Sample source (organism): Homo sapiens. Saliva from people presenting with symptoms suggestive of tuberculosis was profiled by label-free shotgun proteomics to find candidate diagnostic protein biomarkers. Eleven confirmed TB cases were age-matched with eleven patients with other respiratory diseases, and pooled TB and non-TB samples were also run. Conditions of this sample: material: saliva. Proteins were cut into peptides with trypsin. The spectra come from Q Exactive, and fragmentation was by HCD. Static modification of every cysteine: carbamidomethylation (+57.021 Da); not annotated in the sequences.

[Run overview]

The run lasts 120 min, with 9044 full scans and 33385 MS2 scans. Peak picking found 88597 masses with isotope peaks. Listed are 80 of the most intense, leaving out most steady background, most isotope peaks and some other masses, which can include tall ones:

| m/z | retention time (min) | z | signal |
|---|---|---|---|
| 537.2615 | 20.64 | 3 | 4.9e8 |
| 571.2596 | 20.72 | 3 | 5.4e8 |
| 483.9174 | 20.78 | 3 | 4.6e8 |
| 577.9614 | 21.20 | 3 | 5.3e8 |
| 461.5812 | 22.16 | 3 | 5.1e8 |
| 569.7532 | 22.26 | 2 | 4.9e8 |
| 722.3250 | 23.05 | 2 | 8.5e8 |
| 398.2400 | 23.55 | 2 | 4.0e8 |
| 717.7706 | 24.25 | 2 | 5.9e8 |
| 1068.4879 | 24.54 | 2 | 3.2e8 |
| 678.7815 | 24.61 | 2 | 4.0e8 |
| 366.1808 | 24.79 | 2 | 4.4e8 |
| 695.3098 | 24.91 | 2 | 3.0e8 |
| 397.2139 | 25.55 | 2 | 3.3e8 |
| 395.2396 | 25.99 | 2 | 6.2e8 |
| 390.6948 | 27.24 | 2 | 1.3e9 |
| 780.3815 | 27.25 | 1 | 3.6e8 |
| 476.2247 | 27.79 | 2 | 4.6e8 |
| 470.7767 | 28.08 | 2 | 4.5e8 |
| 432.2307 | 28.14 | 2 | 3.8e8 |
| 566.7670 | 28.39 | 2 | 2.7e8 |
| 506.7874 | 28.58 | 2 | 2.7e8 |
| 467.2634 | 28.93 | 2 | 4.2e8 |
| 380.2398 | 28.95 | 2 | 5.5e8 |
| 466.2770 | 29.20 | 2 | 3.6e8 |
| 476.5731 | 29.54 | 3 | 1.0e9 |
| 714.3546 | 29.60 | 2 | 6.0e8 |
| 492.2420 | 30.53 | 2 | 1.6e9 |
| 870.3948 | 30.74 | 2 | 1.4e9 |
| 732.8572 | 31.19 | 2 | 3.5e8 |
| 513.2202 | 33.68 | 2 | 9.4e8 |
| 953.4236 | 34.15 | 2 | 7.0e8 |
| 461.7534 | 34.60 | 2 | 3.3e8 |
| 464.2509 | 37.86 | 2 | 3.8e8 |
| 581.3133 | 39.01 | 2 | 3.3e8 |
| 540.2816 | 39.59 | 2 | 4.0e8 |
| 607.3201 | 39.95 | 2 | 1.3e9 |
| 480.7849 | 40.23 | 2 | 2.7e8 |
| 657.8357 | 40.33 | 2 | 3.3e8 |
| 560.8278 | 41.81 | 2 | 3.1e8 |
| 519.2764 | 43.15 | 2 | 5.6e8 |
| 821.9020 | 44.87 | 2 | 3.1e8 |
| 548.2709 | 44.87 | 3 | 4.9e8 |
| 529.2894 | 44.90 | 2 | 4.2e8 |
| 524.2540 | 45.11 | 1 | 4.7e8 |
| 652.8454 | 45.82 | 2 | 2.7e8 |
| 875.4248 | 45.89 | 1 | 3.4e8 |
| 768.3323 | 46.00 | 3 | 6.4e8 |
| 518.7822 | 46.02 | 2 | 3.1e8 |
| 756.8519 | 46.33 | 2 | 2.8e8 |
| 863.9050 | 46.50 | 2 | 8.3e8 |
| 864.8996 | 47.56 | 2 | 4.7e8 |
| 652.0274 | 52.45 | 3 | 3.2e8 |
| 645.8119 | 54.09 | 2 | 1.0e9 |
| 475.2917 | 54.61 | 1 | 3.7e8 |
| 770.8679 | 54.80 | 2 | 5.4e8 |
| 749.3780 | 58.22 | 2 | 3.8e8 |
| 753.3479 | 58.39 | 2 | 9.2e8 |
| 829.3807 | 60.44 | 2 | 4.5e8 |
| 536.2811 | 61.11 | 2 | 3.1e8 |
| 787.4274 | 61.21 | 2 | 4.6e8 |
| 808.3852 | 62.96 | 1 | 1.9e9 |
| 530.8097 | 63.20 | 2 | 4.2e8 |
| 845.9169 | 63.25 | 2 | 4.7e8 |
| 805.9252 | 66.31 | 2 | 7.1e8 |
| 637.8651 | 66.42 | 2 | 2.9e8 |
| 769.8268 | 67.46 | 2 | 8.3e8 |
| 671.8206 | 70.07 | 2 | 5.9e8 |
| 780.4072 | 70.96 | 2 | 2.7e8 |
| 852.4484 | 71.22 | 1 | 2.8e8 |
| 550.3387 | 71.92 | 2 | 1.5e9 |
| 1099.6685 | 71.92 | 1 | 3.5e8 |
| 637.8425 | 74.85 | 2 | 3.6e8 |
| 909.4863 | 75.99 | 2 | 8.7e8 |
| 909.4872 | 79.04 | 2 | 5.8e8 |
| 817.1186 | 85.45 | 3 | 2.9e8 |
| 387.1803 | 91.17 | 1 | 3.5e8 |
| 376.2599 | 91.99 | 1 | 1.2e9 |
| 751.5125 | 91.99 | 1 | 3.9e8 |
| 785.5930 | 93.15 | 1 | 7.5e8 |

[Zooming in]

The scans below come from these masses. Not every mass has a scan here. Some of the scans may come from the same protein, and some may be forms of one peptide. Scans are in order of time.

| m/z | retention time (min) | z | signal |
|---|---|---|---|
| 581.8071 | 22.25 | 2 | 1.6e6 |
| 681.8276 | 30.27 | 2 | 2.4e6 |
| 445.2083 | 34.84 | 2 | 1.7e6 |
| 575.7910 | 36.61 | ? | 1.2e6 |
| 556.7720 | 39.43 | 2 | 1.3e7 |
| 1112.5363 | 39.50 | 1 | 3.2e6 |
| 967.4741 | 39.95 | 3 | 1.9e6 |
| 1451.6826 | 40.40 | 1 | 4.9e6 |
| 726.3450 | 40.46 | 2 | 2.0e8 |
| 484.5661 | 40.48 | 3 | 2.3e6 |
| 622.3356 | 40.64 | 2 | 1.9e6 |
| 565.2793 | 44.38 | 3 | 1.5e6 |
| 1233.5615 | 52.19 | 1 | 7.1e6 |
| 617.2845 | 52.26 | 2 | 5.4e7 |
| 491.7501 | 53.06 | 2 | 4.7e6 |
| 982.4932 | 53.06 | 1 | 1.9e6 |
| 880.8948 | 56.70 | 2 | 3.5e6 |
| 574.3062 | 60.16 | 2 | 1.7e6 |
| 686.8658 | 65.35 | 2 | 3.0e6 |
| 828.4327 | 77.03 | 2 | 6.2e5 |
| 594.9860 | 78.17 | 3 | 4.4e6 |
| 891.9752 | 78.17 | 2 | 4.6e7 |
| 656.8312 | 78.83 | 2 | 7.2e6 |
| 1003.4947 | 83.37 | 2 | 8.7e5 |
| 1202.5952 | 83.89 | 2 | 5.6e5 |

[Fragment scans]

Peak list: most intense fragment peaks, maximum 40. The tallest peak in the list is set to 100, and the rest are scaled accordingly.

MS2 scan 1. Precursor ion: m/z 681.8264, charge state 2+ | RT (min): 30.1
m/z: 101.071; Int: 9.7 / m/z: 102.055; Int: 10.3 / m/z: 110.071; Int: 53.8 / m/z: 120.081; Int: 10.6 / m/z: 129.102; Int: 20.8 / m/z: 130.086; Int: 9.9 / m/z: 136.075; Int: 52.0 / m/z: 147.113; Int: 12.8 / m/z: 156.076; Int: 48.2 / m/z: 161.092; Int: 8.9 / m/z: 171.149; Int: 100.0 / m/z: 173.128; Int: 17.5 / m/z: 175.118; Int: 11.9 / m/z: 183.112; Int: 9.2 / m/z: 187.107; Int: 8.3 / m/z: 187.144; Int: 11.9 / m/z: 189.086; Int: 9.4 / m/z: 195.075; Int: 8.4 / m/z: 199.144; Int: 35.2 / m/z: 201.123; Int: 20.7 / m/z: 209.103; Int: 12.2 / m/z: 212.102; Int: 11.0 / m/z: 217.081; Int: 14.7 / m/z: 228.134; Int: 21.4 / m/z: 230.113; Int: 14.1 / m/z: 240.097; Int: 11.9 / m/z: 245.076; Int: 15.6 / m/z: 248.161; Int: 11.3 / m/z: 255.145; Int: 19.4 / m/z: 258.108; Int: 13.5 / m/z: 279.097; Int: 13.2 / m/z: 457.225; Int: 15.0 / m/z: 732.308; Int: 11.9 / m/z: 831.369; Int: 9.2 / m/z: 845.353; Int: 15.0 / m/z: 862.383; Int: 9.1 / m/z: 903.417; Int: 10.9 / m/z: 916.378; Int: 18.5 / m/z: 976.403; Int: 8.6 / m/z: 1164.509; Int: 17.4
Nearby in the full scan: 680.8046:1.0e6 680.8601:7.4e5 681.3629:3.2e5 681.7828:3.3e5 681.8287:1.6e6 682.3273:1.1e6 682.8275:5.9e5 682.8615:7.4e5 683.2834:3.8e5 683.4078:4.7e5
Leading candidate: VVSTNYNQHAMV
Estimated confidence: 60%
From: Neutrophil gelatinase-associated lipocalin (LCN2, P80188), if the peptide is right
Annotated peaks:
| m/z | ion |
|---|---|
| 101.071 | Q immonium |
| 110.071 | H immonium |
| 136.075 | Y immonium |
| 161.092 | ST-CO internal |
| 171.149 | a2 |
| 187.107 | VS internal |
| 189.086 | ST internal |
| 199.144 | b2 |
| 209.103 | HA internal |
| 457.225 | y4 |
| 845.353 | y7-NH3 |
| 862.383 | y7 |
| 1164.509 | y10 |

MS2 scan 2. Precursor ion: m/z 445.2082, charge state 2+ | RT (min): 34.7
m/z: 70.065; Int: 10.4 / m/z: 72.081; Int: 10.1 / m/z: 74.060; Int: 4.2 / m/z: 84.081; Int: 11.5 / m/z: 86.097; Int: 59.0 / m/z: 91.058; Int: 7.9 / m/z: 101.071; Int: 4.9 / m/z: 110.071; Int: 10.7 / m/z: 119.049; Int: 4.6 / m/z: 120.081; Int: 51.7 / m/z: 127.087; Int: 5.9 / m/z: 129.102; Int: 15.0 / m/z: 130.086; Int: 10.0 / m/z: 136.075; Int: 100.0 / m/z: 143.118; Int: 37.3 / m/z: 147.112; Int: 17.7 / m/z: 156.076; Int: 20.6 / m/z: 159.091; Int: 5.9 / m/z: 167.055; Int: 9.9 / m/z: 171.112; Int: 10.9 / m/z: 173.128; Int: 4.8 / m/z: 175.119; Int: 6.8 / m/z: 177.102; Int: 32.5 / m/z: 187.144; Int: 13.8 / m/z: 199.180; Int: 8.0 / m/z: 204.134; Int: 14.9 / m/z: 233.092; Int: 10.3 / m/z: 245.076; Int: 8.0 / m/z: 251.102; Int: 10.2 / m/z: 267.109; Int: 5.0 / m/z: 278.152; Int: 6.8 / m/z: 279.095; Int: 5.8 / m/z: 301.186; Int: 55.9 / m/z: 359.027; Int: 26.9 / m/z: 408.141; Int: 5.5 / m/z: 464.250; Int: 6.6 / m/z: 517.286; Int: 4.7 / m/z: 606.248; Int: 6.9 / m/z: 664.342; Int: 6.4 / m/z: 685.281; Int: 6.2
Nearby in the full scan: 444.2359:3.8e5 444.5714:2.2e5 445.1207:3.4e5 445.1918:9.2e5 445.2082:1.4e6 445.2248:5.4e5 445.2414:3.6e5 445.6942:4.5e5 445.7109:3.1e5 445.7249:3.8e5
Leading candidate: YDFYPGK
Estimated confidence: 98%
From: Zinc-alpha-2-glycoprotein (AZGP1, P25311)
Annotated peaks:
| m/z | ion |
|---|---|
| 70.065 | P immonium |
| 84.081 | K-NH3 immonium |
| 120.081 | F immonium |
| 129.102 | y1-H2O |
| 130.086 | y1-NH3 |
| 136.075 | Y immonium |
| 147.112 | y1 |
| 204.134 | y2 |
| 251.102 | a2 |
| 279.095 | b2 |
| 301.186 | y3 |
| 464.250 | y4 |

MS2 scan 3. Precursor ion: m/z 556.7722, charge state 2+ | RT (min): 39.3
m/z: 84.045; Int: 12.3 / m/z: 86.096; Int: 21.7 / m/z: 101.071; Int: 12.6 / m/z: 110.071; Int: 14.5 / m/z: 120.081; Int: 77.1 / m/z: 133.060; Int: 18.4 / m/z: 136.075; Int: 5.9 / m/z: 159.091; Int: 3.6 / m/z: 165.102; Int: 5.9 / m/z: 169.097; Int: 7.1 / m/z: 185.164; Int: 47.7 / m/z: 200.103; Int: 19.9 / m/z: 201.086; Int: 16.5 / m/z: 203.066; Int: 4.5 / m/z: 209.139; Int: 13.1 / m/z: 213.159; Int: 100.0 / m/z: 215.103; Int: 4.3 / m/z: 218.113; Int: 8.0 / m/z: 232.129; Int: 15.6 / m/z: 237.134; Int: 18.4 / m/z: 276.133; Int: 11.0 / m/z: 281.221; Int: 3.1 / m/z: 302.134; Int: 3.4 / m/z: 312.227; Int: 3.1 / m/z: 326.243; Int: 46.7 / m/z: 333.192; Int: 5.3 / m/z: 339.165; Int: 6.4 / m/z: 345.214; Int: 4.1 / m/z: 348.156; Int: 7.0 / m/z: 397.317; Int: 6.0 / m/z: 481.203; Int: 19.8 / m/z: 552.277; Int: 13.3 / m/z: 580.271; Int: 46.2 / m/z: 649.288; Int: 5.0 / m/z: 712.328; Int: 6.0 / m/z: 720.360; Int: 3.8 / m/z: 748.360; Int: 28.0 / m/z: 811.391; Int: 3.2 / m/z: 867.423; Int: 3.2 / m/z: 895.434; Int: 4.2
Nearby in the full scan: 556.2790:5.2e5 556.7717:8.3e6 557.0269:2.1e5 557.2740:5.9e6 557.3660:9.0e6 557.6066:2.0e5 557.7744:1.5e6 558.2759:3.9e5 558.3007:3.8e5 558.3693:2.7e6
Leading candidate: HVEDVPAFQA
Estimated confidence: 99%
From: Zinc-alpha-2-glycoprotein (AZGP1, P25311)
Annotated peaks:
| m/z | ion |
|---|---|
| 84.045 | E-H2O immonium |
| 101.071 | Q immonium |
| 110.071 | H immonium |
| 120.081 | F immonium |
| 200.103 | y2-H2O |
| 201.086 | y2-NH3 |
| 209.139 | a2 |
| 218.113 | y2 |
| 237.134 | b2 |
| 339.165 | b6++ |
| 348.156 | y3-NH3 |
| 481.203 | b4 |
| 552.277 | a5 |
| 580.271 | b5 |
| 748.360 | b7 |
| 895.434 | b8 |

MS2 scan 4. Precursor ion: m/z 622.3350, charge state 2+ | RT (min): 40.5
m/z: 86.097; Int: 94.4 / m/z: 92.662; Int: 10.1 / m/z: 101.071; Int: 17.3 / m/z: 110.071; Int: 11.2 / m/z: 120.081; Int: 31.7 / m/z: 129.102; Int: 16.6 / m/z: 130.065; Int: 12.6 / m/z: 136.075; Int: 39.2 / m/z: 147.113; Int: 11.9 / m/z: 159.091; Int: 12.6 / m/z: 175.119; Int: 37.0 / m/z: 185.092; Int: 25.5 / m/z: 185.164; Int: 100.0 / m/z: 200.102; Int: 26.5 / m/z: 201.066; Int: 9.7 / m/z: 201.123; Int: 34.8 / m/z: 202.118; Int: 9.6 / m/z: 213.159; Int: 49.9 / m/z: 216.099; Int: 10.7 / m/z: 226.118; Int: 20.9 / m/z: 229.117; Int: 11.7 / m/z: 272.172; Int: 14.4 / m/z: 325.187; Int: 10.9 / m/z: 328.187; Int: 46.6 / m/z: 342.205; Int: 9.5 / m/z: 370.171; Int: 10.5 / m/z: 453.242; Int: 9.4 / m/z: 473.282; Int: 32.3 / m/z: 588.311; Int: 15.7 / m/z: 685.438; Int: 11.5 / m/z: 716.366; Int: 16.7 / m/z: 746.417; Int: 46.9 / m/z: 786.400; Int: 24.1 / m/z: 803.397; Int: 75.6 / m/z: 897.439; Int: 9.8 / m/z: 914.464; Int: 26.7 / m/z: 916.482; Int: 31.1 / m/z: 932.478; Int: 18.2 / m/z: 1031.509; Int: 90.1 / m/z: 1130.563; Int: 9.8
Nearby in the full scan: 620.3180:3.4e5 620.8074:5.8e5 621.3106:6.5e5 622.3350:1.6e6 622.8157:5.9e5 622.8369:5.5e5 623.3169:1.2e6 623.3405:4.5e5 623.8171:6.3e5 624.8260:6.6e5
Leading candidate: LVDISQDNALR
Estimated confidence: 99%
From: SH3 domain-binding glutamic acid-rich-like protein 3 (SH3BGRL3, Q9H299)
Annotated peaks:
| m/z | ion |
|---|---|
| 86.097 | L/I immonium |
| 101.071 | Q immonium |
| 175.119 | y1 |
| 185.164 | a2 |
| 201.123 | IS internal |
| 213.159 | b2 |
| 216.099 | SQ internal |
| 229.117 | DI internal |
| 328.187 | b3 |
| 473.282 | y4 |
| 588.311 | y5 |
| 716.366 | y6 |
| 803.397 | y7 |
| 916.482 | y8 |
| 1031.509 | y9 |

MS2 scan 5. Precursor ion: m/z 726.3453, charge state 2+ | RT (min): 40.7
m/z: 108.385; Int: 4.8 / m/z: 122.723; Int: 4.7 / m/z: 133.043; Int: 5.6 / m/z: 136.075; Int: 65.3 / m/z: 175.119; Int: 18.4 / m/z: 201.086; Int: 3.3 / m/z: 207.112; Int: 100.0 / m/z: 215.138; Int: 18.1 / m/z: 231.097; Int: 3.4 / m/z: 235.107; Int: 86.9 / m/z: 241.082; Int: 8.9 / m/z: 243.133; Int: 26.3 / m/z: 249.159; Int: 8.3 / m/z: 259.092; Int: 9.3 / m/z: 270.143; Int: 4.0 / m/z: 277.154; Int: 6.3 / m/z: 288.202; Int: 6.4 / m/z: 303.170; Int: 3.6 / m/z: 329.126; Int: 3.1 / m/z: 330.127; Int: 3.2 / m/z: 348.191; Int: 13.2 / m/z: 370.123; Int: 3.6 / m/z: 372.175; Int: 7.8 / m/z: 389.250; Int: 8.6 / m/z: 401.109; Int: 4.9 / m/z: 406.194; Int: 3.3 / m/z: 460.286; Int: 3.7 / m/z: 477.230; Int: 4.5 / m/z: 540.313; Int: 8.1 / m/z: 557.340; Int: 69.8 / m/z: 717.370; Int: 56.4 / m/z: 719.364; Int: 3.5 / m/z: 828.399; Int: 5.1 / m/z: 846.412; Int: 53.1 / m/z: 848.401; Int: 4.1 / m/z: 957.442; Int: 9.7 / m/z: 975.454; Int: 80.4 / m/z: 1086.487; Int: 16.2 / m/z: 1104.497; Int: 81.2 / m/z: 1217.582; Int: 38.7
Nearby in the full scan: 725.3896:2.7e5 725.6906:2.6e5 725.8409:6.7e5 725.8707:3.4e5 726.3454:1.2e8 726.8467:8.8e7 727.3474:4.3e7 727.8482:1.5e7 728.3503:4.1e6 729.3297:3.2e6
Leading candidate: AYLEEECPATLR
Estimated confidence: 99%
From: Zinc-alpha-2-glycoprotein (AZGP1, P25311)
Annotated peaks:
| m/z | ion |
|---|---|
| 133.043 | C(cam) immonium |
| 136.075 | Y immonium |
| 175.119 | y1 |
| 207.112 | a2 |
| 215.138 | TL internal |
| 231.097 | EE-CO internal |
| 235.107 | b2 |
| 241.082 | EE-H2O internal |
| 243.133 | LE internal |
| 249.159 | YL-CO internal |
| 259.092 | EE internal |
| 270.143 | PAT internal |
| 277.154 | YL internal |
| 288.202 | y2 |
| 329.126 | CPA internal |
| 348.191 | b3 |
| 372.175 | LEE internal |
| 389.250 | y3 |
| 406.194 | YLE internal |
| 460.286 | y4 |
| 477.230 | b4 |
| 540.313 | y5-NH3 |
| 557.340 | y5 |
| 717.370 | y6 |
| 828.399 | y7-H2O |
| 846.412 | y7 |
| 957.442 | y8-H2O |
| 975.454 | y8 |
| 1086.487 | y9-H2O |
| 1104.497 | y9 |
| 1217.582 | y10 |

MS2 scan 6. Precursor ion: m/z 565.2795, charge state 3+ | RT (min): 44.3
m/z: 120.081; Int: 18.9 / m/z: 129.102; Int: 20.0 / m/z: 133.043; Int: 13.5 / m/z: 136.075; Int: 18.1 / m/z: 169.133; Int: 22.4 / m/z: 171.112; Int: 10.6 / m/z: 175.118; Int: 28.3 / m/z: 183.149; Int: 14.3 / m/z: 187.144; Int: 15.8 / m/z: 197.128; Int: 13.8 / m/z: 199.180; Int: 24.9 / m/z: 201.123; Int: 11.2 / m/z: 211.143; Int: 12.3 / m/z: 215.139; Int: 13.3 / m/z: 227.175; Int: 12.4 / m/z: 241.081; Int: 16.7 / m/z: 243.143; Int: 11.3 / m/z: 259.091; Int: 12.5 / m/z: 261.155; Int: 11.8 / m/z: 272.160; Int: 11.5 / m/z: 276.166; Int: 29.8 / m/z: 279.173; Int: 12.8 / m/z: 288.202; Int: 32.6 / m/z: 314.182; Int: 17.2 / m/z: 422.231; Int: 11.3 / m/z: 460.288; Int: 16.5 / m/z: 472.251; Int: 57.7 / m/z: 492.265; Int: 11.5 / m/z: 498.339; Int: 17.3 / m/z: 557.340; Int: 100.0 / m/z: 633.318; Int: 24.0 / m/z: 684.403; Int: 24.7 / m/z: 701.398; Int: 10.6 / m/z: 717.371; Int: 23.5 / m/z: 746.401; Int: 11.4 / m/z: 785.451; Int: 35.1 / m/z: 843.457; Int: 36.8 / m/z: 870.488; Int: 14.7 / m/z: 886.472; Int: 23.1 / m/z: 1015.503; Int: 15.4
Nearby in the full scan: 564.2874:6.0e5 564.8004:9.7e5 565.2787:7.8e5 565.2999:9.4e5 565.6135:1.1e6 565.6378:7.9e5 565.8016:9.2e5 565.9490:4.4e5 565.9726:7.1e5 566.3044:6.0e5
Relative to scan 5, the neutral mass is about 242.14 Da heavier. Recurring here: that scan's y1, y2, y4, y5 and y6.
Leading candidate: AK[Carbamyl]AYLEEECPATLR
Estimated confidence: 80%
Other contenders: [Carbamyl]-AKAYLEEECPATLR - 10%
The peaks do not settle the modification site.
From: Zinc-alpha-2-glycoprotein (AZGP1, P25311)
Annotated peaks, taking the likeliest candidate:
| m/z | ion |
|---|---|
| 133.043 | C(cam) immonium |
| 136.075 | Y immonium |
| 175.118 | y1 |
| 243.143 | b2 |
| 279.173 | y5++ |
| 288.202 | y2 |
| 314.182 | b3 |
| 460.288 | y4 |
| 557.340 | y5 |
| 717.371 | y6 |

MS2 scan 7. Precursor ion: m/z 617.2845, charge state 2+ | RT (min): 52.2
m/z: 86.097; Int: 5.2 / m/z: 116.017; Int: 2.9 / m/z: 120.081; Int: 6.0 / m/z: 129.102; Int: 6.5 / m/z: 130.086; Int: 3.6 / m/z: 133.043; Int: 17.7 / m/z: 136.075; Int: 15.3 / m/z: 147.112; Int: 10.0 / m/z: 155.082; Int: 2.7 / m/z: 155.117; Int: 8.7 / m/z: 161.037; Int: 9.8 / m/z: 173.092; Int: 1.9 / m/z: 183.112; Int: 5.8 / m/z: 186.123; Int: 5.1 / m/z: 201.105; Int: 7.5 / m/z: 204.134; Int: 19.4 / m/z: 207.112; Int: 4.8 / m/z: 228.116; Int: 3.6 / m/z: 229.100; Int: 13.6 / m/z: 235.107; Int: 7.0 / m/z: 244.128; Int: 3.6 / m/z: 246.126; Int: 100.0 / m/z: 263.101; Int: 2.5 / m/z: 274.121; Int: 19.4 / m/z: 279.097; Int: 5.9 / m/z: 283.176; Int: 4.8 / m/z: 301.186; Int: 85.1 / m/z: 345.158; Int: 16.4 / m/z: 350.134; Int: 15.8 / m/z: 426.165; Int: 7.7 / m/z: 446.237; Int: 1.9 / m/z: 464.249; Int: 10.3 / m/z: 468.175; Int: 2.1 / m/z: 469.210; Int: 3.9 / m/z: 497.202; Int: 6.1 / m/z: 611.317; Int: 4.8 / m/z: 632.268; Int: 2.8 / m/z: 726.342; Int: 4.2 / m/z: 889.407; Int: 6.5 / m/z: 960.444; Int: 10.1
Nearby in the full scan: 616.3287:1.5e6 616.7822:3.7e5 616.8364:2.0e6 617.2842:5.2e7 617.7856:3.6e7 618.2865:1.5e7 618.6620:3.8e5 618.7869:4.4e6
Against scan 2, the neutral mass is about 344.15 Da heavier. Recurring here: that scan's y1, y2, y3 and y4.
Leading candidate: CLAYDFYPGK
Estimated confidence: 99%
From: Zinc-alpha-2-glycoprotein (AZGP1, P25311)
Annotated peaks:
| m/z | ion |
|---|---|
| 86.097 | L/I immonium |
| 120.081 | F immonium |
| 129.102 | y1-H2O |
| 130.086 | y1-NH3 |
| 133.043 | a1 |
| 136.075 | Y immonium |
| 147.112 | y1 |
| 155.082 | PG internal |
| 186.123 | y2-H2O |
| 204.134 | y2 |
| 207.112 | AY-CO internal |
| 235.107 | AY internal |
| 246.126 | a2 |
| 263.101 | DF internal |
| 274.121 | b2 |
| 279.097 | YD internal |
| 283.176 | y3-H2O |
| 301.186 | y3 |
| 345.158 | b3 |
| 350.134 | AYD internal |
| 426.165 | YDF internal |
| 446.237 | y4-H2O |
| 464.249 | y4 |
| 497.202 | AYDF internal |
| 611.317 | y5 |
| 726.342 | y6 |
| 889.407 | y7 |
| 960.444 | y8 |

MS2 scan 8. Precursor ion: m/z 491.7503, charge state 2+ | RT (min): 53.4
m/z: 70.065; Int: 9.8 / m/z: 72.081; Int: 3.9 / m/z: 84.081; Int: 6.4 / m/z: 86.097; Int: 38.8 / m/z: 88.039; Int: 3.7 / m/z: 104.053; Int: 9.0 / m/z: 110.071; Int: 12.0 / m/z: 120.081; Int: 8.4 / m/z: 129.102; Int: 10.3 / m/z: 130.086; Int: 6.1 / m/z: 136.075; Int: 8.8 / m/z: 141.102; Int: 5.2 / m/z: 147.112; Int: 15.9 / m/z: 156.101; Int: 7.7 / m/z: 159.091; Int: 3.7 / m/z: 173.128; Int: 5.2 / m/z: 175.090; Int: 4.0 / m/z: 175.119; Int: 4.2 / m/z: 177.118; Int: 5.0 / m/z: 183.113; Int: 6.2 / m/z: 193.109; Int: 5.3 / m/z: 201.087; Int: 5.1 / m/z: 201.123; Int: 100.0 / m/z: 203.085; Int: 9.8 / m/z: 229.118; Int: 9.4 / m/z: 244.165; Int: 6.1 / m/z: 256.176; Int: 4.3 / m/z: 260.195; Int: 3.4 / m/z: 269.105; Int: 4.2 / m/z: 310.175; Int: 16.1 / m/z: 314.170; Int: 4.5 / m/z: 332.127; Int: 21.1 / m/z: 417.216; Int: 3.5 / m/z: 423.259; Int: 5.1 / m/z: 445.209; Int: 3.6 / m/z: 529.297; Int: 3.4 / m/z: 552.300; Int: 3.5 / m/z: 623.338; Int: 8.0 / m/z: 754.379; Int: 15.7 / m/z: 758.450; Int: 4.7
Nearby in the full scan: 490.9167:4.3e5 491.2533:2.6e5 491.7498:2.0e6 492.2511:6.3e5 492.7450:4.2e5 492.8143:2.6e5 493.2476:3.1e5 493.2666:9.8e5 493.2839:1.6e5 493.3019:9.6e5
Leading candidate: DIMAEIYK
Estimated confidence: 99%
From: Cathepsin B (CTSB, P07858)
Annotated peaks:
| m/z | ion |
|---|---|
| 84.081 | K-NH3 immonium |
| 86.097 | L/I immonium |
| 88.039 | a1 |
| 104.053 | M immonium |
| 129.102 | y1-H2O |
| 130.086 | y1-NH3 |
| 136.075 | Y immonium |
| 147.112 | y1 |
| 175.090 | MA-CO internal |
| 201.087 | AE internal |
| 201.123 | a2 |
| 203.085 | MA internal |
| 229.118 | b2 |
| 310.175 | y2 |
| 314.170 | AEI internal |
| 332.127 | MAE internal |
| 423.259 | y3 |
| 445.209 | IMAE internal |
| 552.300 | y4 |
| 623.338 | y5 |
| 754.379 | y6 |

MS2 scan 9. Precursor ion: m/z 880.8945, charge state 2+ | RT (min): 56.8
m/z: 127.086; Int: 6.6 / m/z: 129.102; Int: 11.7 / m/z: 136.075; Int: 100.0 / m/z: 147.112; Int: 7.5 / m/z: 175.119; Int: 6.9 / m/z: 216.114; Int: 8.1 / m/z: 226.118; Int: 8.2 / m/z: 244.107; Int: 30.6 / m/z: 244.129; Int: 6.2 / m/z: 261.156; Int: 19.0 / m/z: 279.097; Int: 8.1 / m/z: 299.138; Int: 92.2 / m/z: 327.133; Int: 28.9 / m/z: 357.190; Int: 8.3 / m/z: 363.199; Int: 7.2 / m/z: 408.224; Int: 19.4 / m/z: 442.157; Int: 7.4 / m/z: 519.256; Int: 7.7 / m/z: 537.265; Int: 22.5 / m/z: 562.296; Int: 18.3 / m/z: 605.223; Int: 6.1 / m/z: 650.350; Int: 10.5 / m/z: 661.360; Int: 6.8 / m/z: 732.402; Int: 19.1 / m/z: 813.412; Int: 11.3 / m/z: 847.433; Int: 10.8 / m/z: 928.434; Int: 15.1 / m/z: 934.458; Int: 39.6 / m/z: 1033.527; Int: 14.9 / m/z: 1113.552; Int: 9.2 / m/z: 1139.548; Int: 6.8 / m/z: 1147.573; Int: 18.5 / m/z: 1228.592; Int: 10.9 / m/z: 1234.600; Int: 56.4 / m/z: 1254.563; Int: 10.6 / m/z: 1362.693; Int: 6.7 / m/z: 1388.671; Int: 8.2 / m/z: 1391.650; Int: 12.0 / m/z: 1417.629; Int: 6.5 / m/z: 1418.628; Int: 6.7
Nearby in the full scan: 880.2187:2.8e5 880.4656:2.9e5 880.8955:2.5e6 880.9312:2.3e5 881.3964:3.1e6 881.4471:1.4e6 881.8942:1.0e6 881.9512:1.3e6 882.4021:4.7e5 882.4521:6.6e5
Leading candidate: YYYDGK[Carbamyl]DYIEFNK
Estimated confidence: 75%
Other contenders: [Carbamyl]-YYYDGKDYIEFNK - 15%
The peaks do not settle the modification site.
From: Zinc-alpha-2-glycoprotein (AZGP1, P25311)
Annotated peaks, taking the likeliest candidate:
| m/z | ion |
|---|---|
| 129.102 | y1-H2O |
| 136.075 | Y immonium |
| 147.112 | y1 |
| 244.129 | y2-NH3 |
| 261.156 | y2 |
| 279.097 | YD internal |
| 299.138 | a2 |
| 327.133 | b2 |
| 408.224 | y3 |
| 442.157 | YYD internal |
| 519.256 | y4-H2O |
| 537.265 | y4 |
| 605.223 | b4 |
| 650.350 | y5 |
| 813.412 | y6 |
| 928.434 | y7 |
| 1254.563 | y10-NH3 |
| 1417.629 | y11-NH3 |
| 1418.628 | y11-NH3 iso1 |

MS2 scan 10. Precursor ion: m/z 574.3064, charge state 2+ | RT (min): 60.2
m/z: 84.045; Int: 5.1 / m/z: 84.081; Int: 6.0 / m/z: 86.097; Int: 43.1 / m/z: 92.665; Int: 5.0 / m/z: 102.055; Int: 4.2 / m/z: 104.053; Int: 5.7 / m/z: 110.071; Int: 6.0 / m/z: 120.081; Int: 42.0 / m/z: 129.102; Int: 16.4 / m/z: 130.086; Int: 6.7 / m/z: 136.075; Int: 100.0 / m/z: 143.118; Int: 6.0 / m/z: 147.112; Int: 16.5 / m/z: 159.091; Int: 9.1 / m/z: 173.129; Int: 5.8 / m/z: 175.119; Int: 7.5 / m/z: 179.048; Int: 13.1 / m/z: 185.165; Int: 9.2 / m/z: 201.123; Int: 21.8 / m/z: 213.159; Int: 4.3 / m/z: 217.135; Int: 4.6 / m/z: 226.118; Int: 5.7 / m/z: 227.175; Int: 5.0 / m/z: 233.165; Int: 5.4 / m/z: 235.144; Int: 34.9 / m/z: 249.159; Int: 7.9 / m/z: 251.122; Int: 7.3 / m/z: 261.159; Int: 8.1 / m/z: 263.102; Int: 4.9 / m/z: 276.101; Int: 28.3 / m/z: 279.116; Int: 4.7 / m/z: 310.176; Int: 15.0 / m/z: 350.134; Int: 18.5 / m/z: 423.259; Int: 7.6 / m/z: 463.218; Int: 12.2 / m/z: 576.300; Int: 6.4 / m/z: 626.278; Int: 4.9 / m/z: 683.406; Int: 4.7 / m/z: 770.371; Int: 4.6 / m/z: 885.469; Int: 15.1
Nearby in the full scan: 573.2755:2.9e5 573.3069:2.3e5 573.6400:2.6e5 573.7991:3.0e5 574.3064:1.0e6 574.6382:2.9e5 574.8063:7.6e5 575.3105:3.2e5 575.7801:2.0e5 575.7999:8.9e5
Leading candidate: VYSDFLLYK
Estimated confidence: 99%
From: Cathepsin B (CTSB, P07858)
Annotated peaks:
| m/z | ion |
|---|---|
| 84.081 | K-NH3 immonium |
| 86.097 | L/I immonium |
| 120.081 | F immonium |
| 129.102 | y1-H2O |
| 130.086 | y1-NH3 |
| 136.075 | Y immonium |
| 147.112 | y1 |
| 227.175 | LL internal |
| 233.165 | FL-CO internal |
| 235.144 | a2 |
| 261.159 | FL internal |
| 263.102 | DF internal |
| 310.176 | y2 |
| 350.134 | SDF internal |
| 423.259 | y3 |
| 463.218 | SDFL internal |
| 683.406 | y5 |
| 885.469 | y7 |

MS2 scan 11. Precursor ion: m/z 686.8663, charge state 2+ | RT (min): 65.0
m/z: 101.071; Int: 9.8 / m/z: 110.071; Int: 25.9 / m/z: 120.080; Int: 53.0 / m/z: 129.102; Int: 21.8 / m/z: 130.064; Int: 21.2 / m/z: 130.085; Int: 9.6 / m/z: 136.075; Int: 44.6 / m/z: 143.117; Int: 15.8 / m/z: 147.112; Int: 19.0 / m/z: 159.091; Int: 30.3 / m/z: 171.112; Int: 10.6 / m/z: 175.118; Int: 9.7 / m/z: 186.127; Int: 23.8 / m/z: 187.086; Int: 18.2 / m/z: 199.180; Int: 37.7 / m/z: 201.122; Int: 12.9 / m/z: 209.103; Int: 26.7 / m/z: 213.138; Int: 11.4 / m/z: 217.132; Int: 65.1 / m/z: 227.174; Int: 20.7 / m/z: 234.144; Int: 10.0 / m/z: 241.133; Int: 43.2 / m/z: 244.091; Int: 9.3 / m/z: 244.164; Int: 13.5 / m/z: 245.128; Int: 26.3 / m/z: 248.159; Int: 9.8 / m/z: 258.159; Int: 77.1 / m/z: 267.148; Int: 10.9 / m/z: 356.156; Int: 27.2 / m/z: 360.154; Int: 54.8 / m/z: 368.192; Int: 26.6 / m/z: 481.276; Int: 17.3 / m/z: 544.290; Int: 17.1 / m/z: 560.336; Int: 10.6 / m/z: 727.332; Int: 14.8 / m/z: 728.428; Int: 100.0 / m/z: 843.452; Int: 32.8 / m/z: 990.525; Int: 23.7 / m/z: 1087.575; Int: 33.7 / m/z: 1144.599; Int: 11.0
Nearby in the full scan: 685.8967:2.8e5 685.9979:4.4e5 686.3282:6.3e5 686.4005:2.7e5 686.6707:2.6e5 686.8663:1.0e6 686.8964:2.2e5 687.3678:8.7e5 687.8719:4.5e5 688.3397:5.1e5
Leading candidate: WVPFDPAAQITK
Estimated confidence: 99%
From: Zinc-alpha-2-glycoprotein (AZGP1, P25311)
Annotated peaks:
| m/z | ion |
|---|---|
| 101.071 | Q immonium |
| 120.080 | F immonium |
| 129.102 | y1-H2O |
| 130.085 | y1-NH3 |
| 147.112 | y1 |
| 159.091 | W immonium |
| 248.159 | y2 |
| 258.159 | a2 |
| 360.154 | PFD internal |
| 368.192 | PAAQ internal |
| 481.276 | PAAQI internal |
| 544.290 | y10++ |
| 560.336 | y5 |
| 728.428 | y7 |
| 843.452 | y8 |
| 990.525 | y9 |
| 1087.575 | y10 |

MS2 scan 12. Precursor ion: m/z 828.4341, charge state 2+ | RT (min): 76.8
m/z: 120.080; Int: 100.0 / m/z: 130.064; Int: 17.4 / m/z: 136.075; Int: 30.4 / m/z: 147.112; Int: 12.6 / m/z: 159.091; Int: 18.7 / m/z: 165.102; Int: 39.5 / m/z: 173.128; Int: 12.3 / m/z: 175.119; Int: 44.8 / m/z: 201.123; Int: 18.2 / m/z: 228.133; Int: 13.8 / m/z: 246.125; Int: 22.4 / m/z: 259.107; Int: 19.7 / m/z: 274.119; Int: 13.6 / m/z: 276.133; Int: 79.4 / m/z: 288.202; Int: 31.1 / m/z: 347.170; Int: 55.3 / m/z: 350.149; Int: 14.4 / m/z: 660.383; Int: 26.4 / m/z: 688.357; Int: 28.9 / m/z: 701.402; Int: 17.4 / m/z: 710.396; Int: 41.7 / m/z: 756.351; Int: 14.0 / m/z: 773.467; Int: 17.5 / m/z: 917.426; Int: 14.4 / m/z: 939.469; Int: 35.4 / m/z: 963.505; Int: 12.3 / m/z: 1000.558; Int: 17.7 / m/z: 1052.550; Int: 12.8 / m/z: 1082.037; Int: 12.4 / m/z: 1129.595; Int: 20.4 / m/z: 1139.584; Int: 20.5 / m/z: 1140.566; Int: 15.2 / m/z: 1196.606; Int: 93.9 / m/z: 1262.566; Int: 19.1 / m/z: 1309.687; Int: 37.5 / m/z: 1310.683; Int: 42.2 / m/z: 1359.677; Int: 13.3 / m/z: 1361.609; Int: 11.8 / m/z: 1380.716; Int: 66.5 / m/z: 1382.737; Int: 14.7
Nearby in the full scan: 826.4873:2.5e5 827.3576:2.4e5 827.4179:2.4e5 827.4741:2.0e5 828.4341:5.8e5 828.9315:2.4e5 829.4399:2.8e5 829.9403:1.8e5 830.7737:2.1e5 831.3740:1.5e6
Leading candidate: FQALGSLNDLQFFR
Estimated confidence: 99%
From: Zinc-alpha-2-glycoprotein (AZGP1, P25311)
Annotated peaks:
| m/z | ion |
|---|---|
| 120.080 | F immonium |
| 173.128 | SL-CO internal |
| 175.119 | y1 |
| 201.123 | SL internal |
| 228.133 | LN internal |
| 259.107 | b2-NH3 |
| 276.133 | b2 |
| 347.170 | b3 |
| 710.396 | y5 |
| 939.469 | y7 |
| 1052.550 | y8 |
| 1139.584 | y9 |
| 1196.606 | y10 |
| 1309.687 | y11 |
| 1310.683 | y11 iso1 |
| 1380.716 | y12 |

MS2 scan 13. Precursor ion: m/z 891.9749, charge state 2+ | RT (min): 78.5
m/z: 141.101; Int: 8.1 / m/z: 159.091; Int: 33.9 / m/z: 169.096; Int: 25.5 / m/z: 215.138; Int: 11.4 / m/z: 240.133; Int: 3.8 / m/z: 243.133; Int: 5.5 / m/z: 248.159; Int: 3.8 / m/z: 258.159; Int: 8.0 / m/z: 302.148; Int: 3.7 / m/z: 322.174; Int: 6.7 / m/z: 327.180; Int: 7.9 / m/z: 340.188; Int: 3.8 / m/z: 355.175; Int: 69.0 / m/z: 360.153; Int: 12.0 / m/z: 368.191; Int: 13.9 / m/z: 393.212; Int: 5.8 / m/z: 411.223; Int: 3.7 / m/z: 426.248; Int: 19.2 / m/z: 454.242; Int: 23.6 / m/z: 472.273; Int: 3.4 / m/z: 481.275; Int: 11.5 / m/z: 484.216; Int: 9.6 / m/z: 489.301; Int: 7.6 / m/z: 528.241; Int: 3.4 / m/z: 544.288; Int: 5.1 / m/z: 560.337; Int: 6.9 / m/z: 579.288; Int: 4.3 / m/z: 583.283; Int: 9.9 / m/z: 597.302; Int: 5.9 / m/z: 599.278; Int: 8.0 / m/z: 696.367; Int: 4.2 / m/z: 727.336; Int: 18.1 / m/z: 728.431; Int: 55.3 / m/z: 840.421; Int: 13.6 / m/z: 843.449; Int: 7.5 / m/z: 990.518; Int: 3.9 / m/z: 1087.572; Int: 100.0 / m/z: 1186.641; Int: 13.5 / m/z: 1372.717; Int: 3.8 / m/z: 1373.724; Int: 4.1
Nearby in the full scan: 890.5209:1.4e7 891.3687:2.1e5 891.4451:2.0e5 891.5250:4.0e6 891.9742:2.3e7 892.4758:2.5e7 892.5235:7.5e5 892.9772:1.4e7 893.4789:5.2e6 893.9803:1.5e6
Against scan 11, this peptide measures about 410.22 Da heavier. The peaks in common include that scan's y2, y5, y7, y8, y9, y10 and y10++.
Leading candidate: EIPAWVPFDPAAQITK
Estimated confidence: 99%
From: Zinc-alpha-2-glycoprotein (AZGP1, P25311)
Annotated peaks:
| m/z | ion |
|---|---|
| 141.101 | PA-CO internal |
| 159.091 | W immonium |
| 169.096 | PA internal |
| 215.138 | a2 |
| 240.133 | PAA internal |
| 243.133 | b2 |
| 248.159 | y2 |
| 322.174 | b3-H2O |
| 340.188 | b3 |
| 355.175 | PAW internal |
| 360.153 | PFD internal |
| 368.191 | PAAQ internal |
| 393.212 | b4-H2O |
| 411.223 | b4 |
| 454.242 | PAWV internal |
| 472.273 | y4-NH3 |
| 481.275 | PAAQI internal |
| 489.301 | y4 |
| 528.241 | PFDPA internal |
| 544.288 | y10++ |
| 560.337 | y5 |
| 579.288 | b5-H2O |
| 597.302 | b5 |
| 599.278 | PFDPAA internal |
| 696.367 | b6 |
| 728.431 | y7 |
| 843.449 | y8 |
| 990.518 | y9 |
| 1087.572 | y10 |
| 1186.641 | y11 |
| 1372.717 | y12 |
| 1373.724 | y12 iso1 |

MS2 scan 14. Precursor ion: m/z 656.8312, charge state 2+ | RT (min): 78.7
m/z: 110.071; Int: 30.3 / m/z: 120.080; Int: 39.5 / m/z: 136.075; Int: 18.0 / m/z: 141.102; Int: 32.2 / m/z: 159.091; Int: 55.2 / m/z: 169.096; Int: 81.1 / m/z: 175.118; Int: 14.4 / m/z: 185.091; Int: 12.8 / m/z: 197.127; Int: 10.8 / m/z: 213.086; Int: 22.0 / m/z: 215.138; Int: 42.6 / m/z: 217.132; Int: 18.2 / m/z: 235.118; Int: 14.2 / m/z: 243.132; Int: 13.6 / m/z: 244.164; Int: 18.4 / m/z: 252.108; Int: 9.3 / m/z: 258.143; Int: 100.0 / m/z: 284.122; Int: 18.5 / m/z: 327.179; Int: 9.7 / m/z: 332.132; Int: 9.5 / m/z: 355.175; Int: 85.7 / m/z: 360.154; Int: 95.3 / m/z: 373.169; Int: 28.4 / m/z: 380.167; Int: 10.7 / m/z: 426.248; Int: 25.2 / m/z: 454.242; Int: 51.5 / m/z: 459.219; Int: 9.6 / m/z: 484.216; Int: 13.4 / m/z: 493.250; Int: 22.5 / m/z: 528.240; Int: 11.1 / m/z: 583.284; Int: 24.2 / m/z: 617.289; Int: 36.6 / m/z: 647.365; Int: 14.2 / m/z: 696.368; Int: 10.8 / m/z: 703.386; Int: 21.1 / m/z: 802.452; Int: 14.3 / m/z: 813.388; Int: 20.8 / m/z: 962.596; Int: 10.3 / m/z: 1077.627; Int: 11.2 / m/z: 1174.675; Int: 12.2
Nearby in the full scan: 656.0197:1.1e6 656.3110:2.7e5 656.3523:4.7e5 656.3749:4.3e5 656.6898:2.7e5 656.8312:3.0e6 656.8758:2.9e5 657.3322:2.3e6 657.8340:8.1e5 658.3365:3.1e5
Relative to scan 13, the neutral mass is about 470.29 Da lighter. The peaks in common include that scan's b2 and b6. Moved by the same mass: that scan's y7 to 258.143 (y3 here), y8 to 373.169 (y4 here), y10 to 617.289 (y6 here).
Leading candidate: EIPAWVPFDPAA
Estimated confidence: 65%
From: Zinc-alpha-2-glycoprotein (AZGP1, P25311), if the peptide is right
Annotated peaks:
| m/z | ion |
|---|---|
| 120.080 | F immonium |
| 159.091 | W immonium |
| 215.138 | a2 |
| 243.132 | b2 |
| 258.143 | y3 |
| 284.122 | DPA internal |
| 355.175 | PAW internal |
| 360.154 | PFD internal |
| 373.169 | y4 |
| 454.242 | PAWV internal |
| 459.219 | VPFD internal |
| 528.240 | PFDPA internal |
| 617.289 | y6 |
| 696.368 | b6 |

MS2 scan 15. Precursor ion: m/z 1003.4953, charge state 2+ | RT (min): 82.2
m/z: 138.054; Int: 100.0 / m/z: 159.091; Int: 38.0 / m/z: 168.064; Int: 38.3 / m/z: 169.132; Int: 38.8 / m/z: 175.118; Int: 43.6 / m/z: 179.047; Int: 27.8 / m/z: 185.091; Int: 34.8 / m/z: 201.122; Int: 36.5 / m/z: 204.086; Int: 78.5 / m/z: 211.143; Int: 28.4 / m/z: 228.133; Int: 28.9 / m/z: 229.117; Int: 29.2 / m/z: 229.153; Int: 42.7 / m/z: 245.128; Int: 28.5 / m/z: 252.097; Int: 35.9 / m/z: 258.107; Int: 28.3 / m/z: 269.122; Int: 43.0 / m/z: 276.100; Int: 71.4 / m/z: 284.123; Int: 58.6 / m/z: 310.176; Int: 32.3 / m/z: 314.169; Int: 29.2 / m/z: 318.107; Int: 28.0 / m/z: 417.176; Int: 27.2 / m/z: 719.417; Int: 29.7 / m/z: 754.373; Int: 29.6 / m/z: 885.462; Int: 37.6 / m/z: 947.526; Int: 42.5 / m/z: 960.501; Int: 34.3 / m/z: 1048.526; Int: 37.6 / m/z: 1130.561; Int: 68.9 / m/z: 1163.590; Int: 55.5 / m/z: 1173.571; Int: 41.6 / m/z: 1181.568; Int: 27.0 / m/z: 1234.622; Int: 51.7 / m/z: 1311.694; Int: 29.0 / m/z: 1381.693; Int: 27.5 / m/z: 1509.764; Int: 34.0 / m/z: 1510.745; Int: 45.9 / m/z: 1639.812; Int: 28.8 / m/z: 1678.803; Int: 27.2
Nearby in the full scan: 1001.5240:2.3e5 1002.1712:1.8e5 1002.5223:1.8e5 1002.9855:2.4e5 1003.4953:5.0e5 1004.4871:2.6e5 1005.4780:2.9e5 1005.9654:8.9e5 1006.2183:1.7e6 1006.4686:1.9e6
Leading candidate: NGPVEGAFSVYSDFLLYK
Estimated confidence: 90%
From: Cathepsin B (CTSB, P07858)
Annotated peaks:
| m/z | ion |
|---|---|
| 252.097 | b3-NH3 |
| 258.107 | EGA internal |
| 269.122 | b3 |
| 310.176 | y2 |
| 885.462 | y7 |
| 1048.526 | y8 |
| 1130.561 | y9-NH3 |
| 1234.622 | y10 |
| 1381.693 | y11 |
| 1509.764 | y13 |
| 1678.803 | b16-H2O |

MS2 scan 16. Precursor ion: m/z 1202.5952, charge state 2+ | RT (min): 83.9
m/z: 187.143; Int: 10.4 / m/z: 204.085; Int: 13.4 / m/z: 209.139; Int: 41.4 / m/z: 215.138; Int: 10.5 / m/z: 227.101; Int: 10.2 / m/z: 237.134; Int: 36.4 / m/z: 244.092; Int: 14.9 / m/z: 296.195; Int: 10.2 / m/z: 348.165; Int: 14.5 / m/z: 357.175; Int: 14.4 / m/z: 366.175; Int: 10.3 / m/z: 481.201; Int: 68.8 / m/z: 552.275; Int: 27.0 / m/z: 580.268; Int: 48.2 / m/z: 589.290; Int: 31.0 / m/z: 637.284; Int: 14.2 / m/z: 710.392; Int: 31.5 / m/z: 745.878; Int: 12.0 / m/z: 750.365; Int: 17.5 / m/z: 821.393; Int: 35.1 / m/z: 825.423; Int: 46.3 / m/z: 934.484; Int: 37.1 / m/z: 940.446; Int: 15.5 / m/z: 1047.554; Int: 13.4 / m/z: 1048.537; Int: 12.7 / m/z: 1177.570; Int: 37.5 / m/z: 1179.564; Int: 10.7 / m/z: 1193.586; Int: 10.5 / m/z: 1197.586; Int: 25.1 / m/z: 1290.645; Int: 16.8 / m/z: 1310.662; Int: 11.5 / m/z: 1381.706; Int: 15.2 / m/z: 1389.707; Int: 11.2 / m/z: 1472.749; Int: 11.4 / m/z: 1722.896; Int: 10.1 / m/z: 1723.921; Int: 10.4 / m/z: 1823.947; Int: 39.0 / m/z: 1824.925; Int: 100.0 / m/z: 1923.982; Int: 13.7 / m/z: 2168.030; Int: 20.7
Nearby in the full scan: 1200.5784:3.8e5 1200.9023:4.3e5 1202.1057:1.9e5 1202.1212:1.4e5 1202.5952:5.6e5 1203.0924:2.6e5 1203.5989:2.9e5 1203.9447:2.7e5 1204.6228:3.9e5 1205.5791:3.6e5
Against scan 3, this peptide measures about 1291.65 Da heavier. Recurring here: that scan's b2, b4 and b5.
Leading candidate: HVEDVPAFQALGSLN[Deamidated]DLQFFR
Estimated confidence: 99%
From: Zinc-alpha-2-glycoprotein (AZGP1, P25311)
Annotated peaks:
| m/z | ion |
|---|---|
| 209.139 | a2 |
| 237.134 | b2 |
| 348.165 | b3-H2O |
| 357.175 | DLQ internal |
| 366.175 | b3 |
| 481.201 | b4 |
| 552.275 | a5 |
| 580.268 | b5 |
| 710.392 | y5 |
| 825.423 | y6 |
| 940.446 | y7 |
| 1179.564 | y10-H2O |
| 1193.586 | parent-H2O++ |
| 1197.586 | y10 |
| 1310.662 | y11 |
| 1381.706 | y12 |
| 1824.925 | y16 |
| 1923.982 | y17 |
| 2168.030 | y19 |

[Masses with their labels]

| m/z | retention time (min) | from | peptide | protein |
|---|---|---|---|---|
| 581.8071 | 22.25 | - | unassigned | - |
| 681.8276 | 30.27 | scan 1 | VVSTNYNQHAMV (uncertain) | LCN2, if the peptide is right |
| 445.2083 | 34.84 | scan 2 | YDFYPGK | AZGP1 |
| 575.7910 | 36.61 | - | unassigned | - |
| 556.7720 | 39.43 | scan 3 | HVEDVPAFQA | AZGP1 |
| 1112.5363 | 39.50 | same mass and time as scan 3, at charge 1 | HVEDVPAFQA | AZGP1 |
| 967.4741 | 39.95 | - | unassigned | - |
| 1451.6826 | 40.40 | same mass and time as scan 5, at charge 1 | AYLEEECPATLR | AZGP1 |
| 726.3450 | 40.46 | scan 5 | AYLEEECPATLR | AZGP1 |
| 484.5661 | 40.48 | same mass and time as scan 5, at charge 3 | AYLEEECPATLR | AZGP1 |
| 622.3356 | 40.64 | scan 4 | LVDISQDNALR | SH3BGRL3 |
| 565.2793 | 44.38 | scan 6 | AK[Carbamyl]AYLEEECPATLR (site uncertain) | AZGP1 |
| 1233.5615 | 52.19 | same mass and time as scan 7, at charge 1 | CLAYDFYPGK | AZGP1 |
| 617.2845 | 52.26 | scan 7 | CLAYDFYPGK | AZGP1 |
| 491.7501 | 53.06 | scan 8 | DIMAEIYK | CTSB |
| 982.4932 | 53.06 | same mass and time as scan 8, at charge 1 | DIMAEIYK | CTSB |
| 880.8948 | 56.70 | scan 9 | YYYDGK[Carbamyl]DYIEFNK (site uncertain) | AZGP1 |
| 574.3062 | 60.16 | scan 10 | VYSDFLLYK | CTSB |
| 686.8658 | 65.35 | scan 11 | WVPFDPAAQITK | AZGP1 |
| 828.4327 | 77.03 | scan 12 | FQALGSLNDLQFFR | AZGP1 |
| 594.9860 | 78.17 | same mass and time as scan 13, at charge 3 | EIPAWVPFDPAAQITK | AZGP1 |
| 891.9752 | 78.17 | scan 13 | EIPAWVPFDPAAQITK | AZGP1 |
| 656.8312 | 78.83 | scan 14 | EIPAWVPFDPAA (uncertain) | AZGP1, if the peptide is right |
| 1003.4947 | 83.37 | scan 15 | NGPVEGAFSVYSDFLLYK | CTSB |
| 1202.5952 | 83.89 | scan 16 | HVEDVPAFQALGSLN[Deamidated]DLQFFR | AZGP1 |

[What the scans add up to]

- Scans 2, 3, 5, 6, 7, 9, 11, 12, 13 and 16: 10 peptides of Zinc-alpha-2-glycoprotein (AZGP1, P25311). These scans cover residues 40-60, 137-165, 178-191 and 225-234 of its 298 residues. Scan 14 may belong here too.
- Scans 8, 10 and 15: 3 peptides of Cathepsin B (CTSB, P07858). These scans cover residues 238-263 of its 339 residues.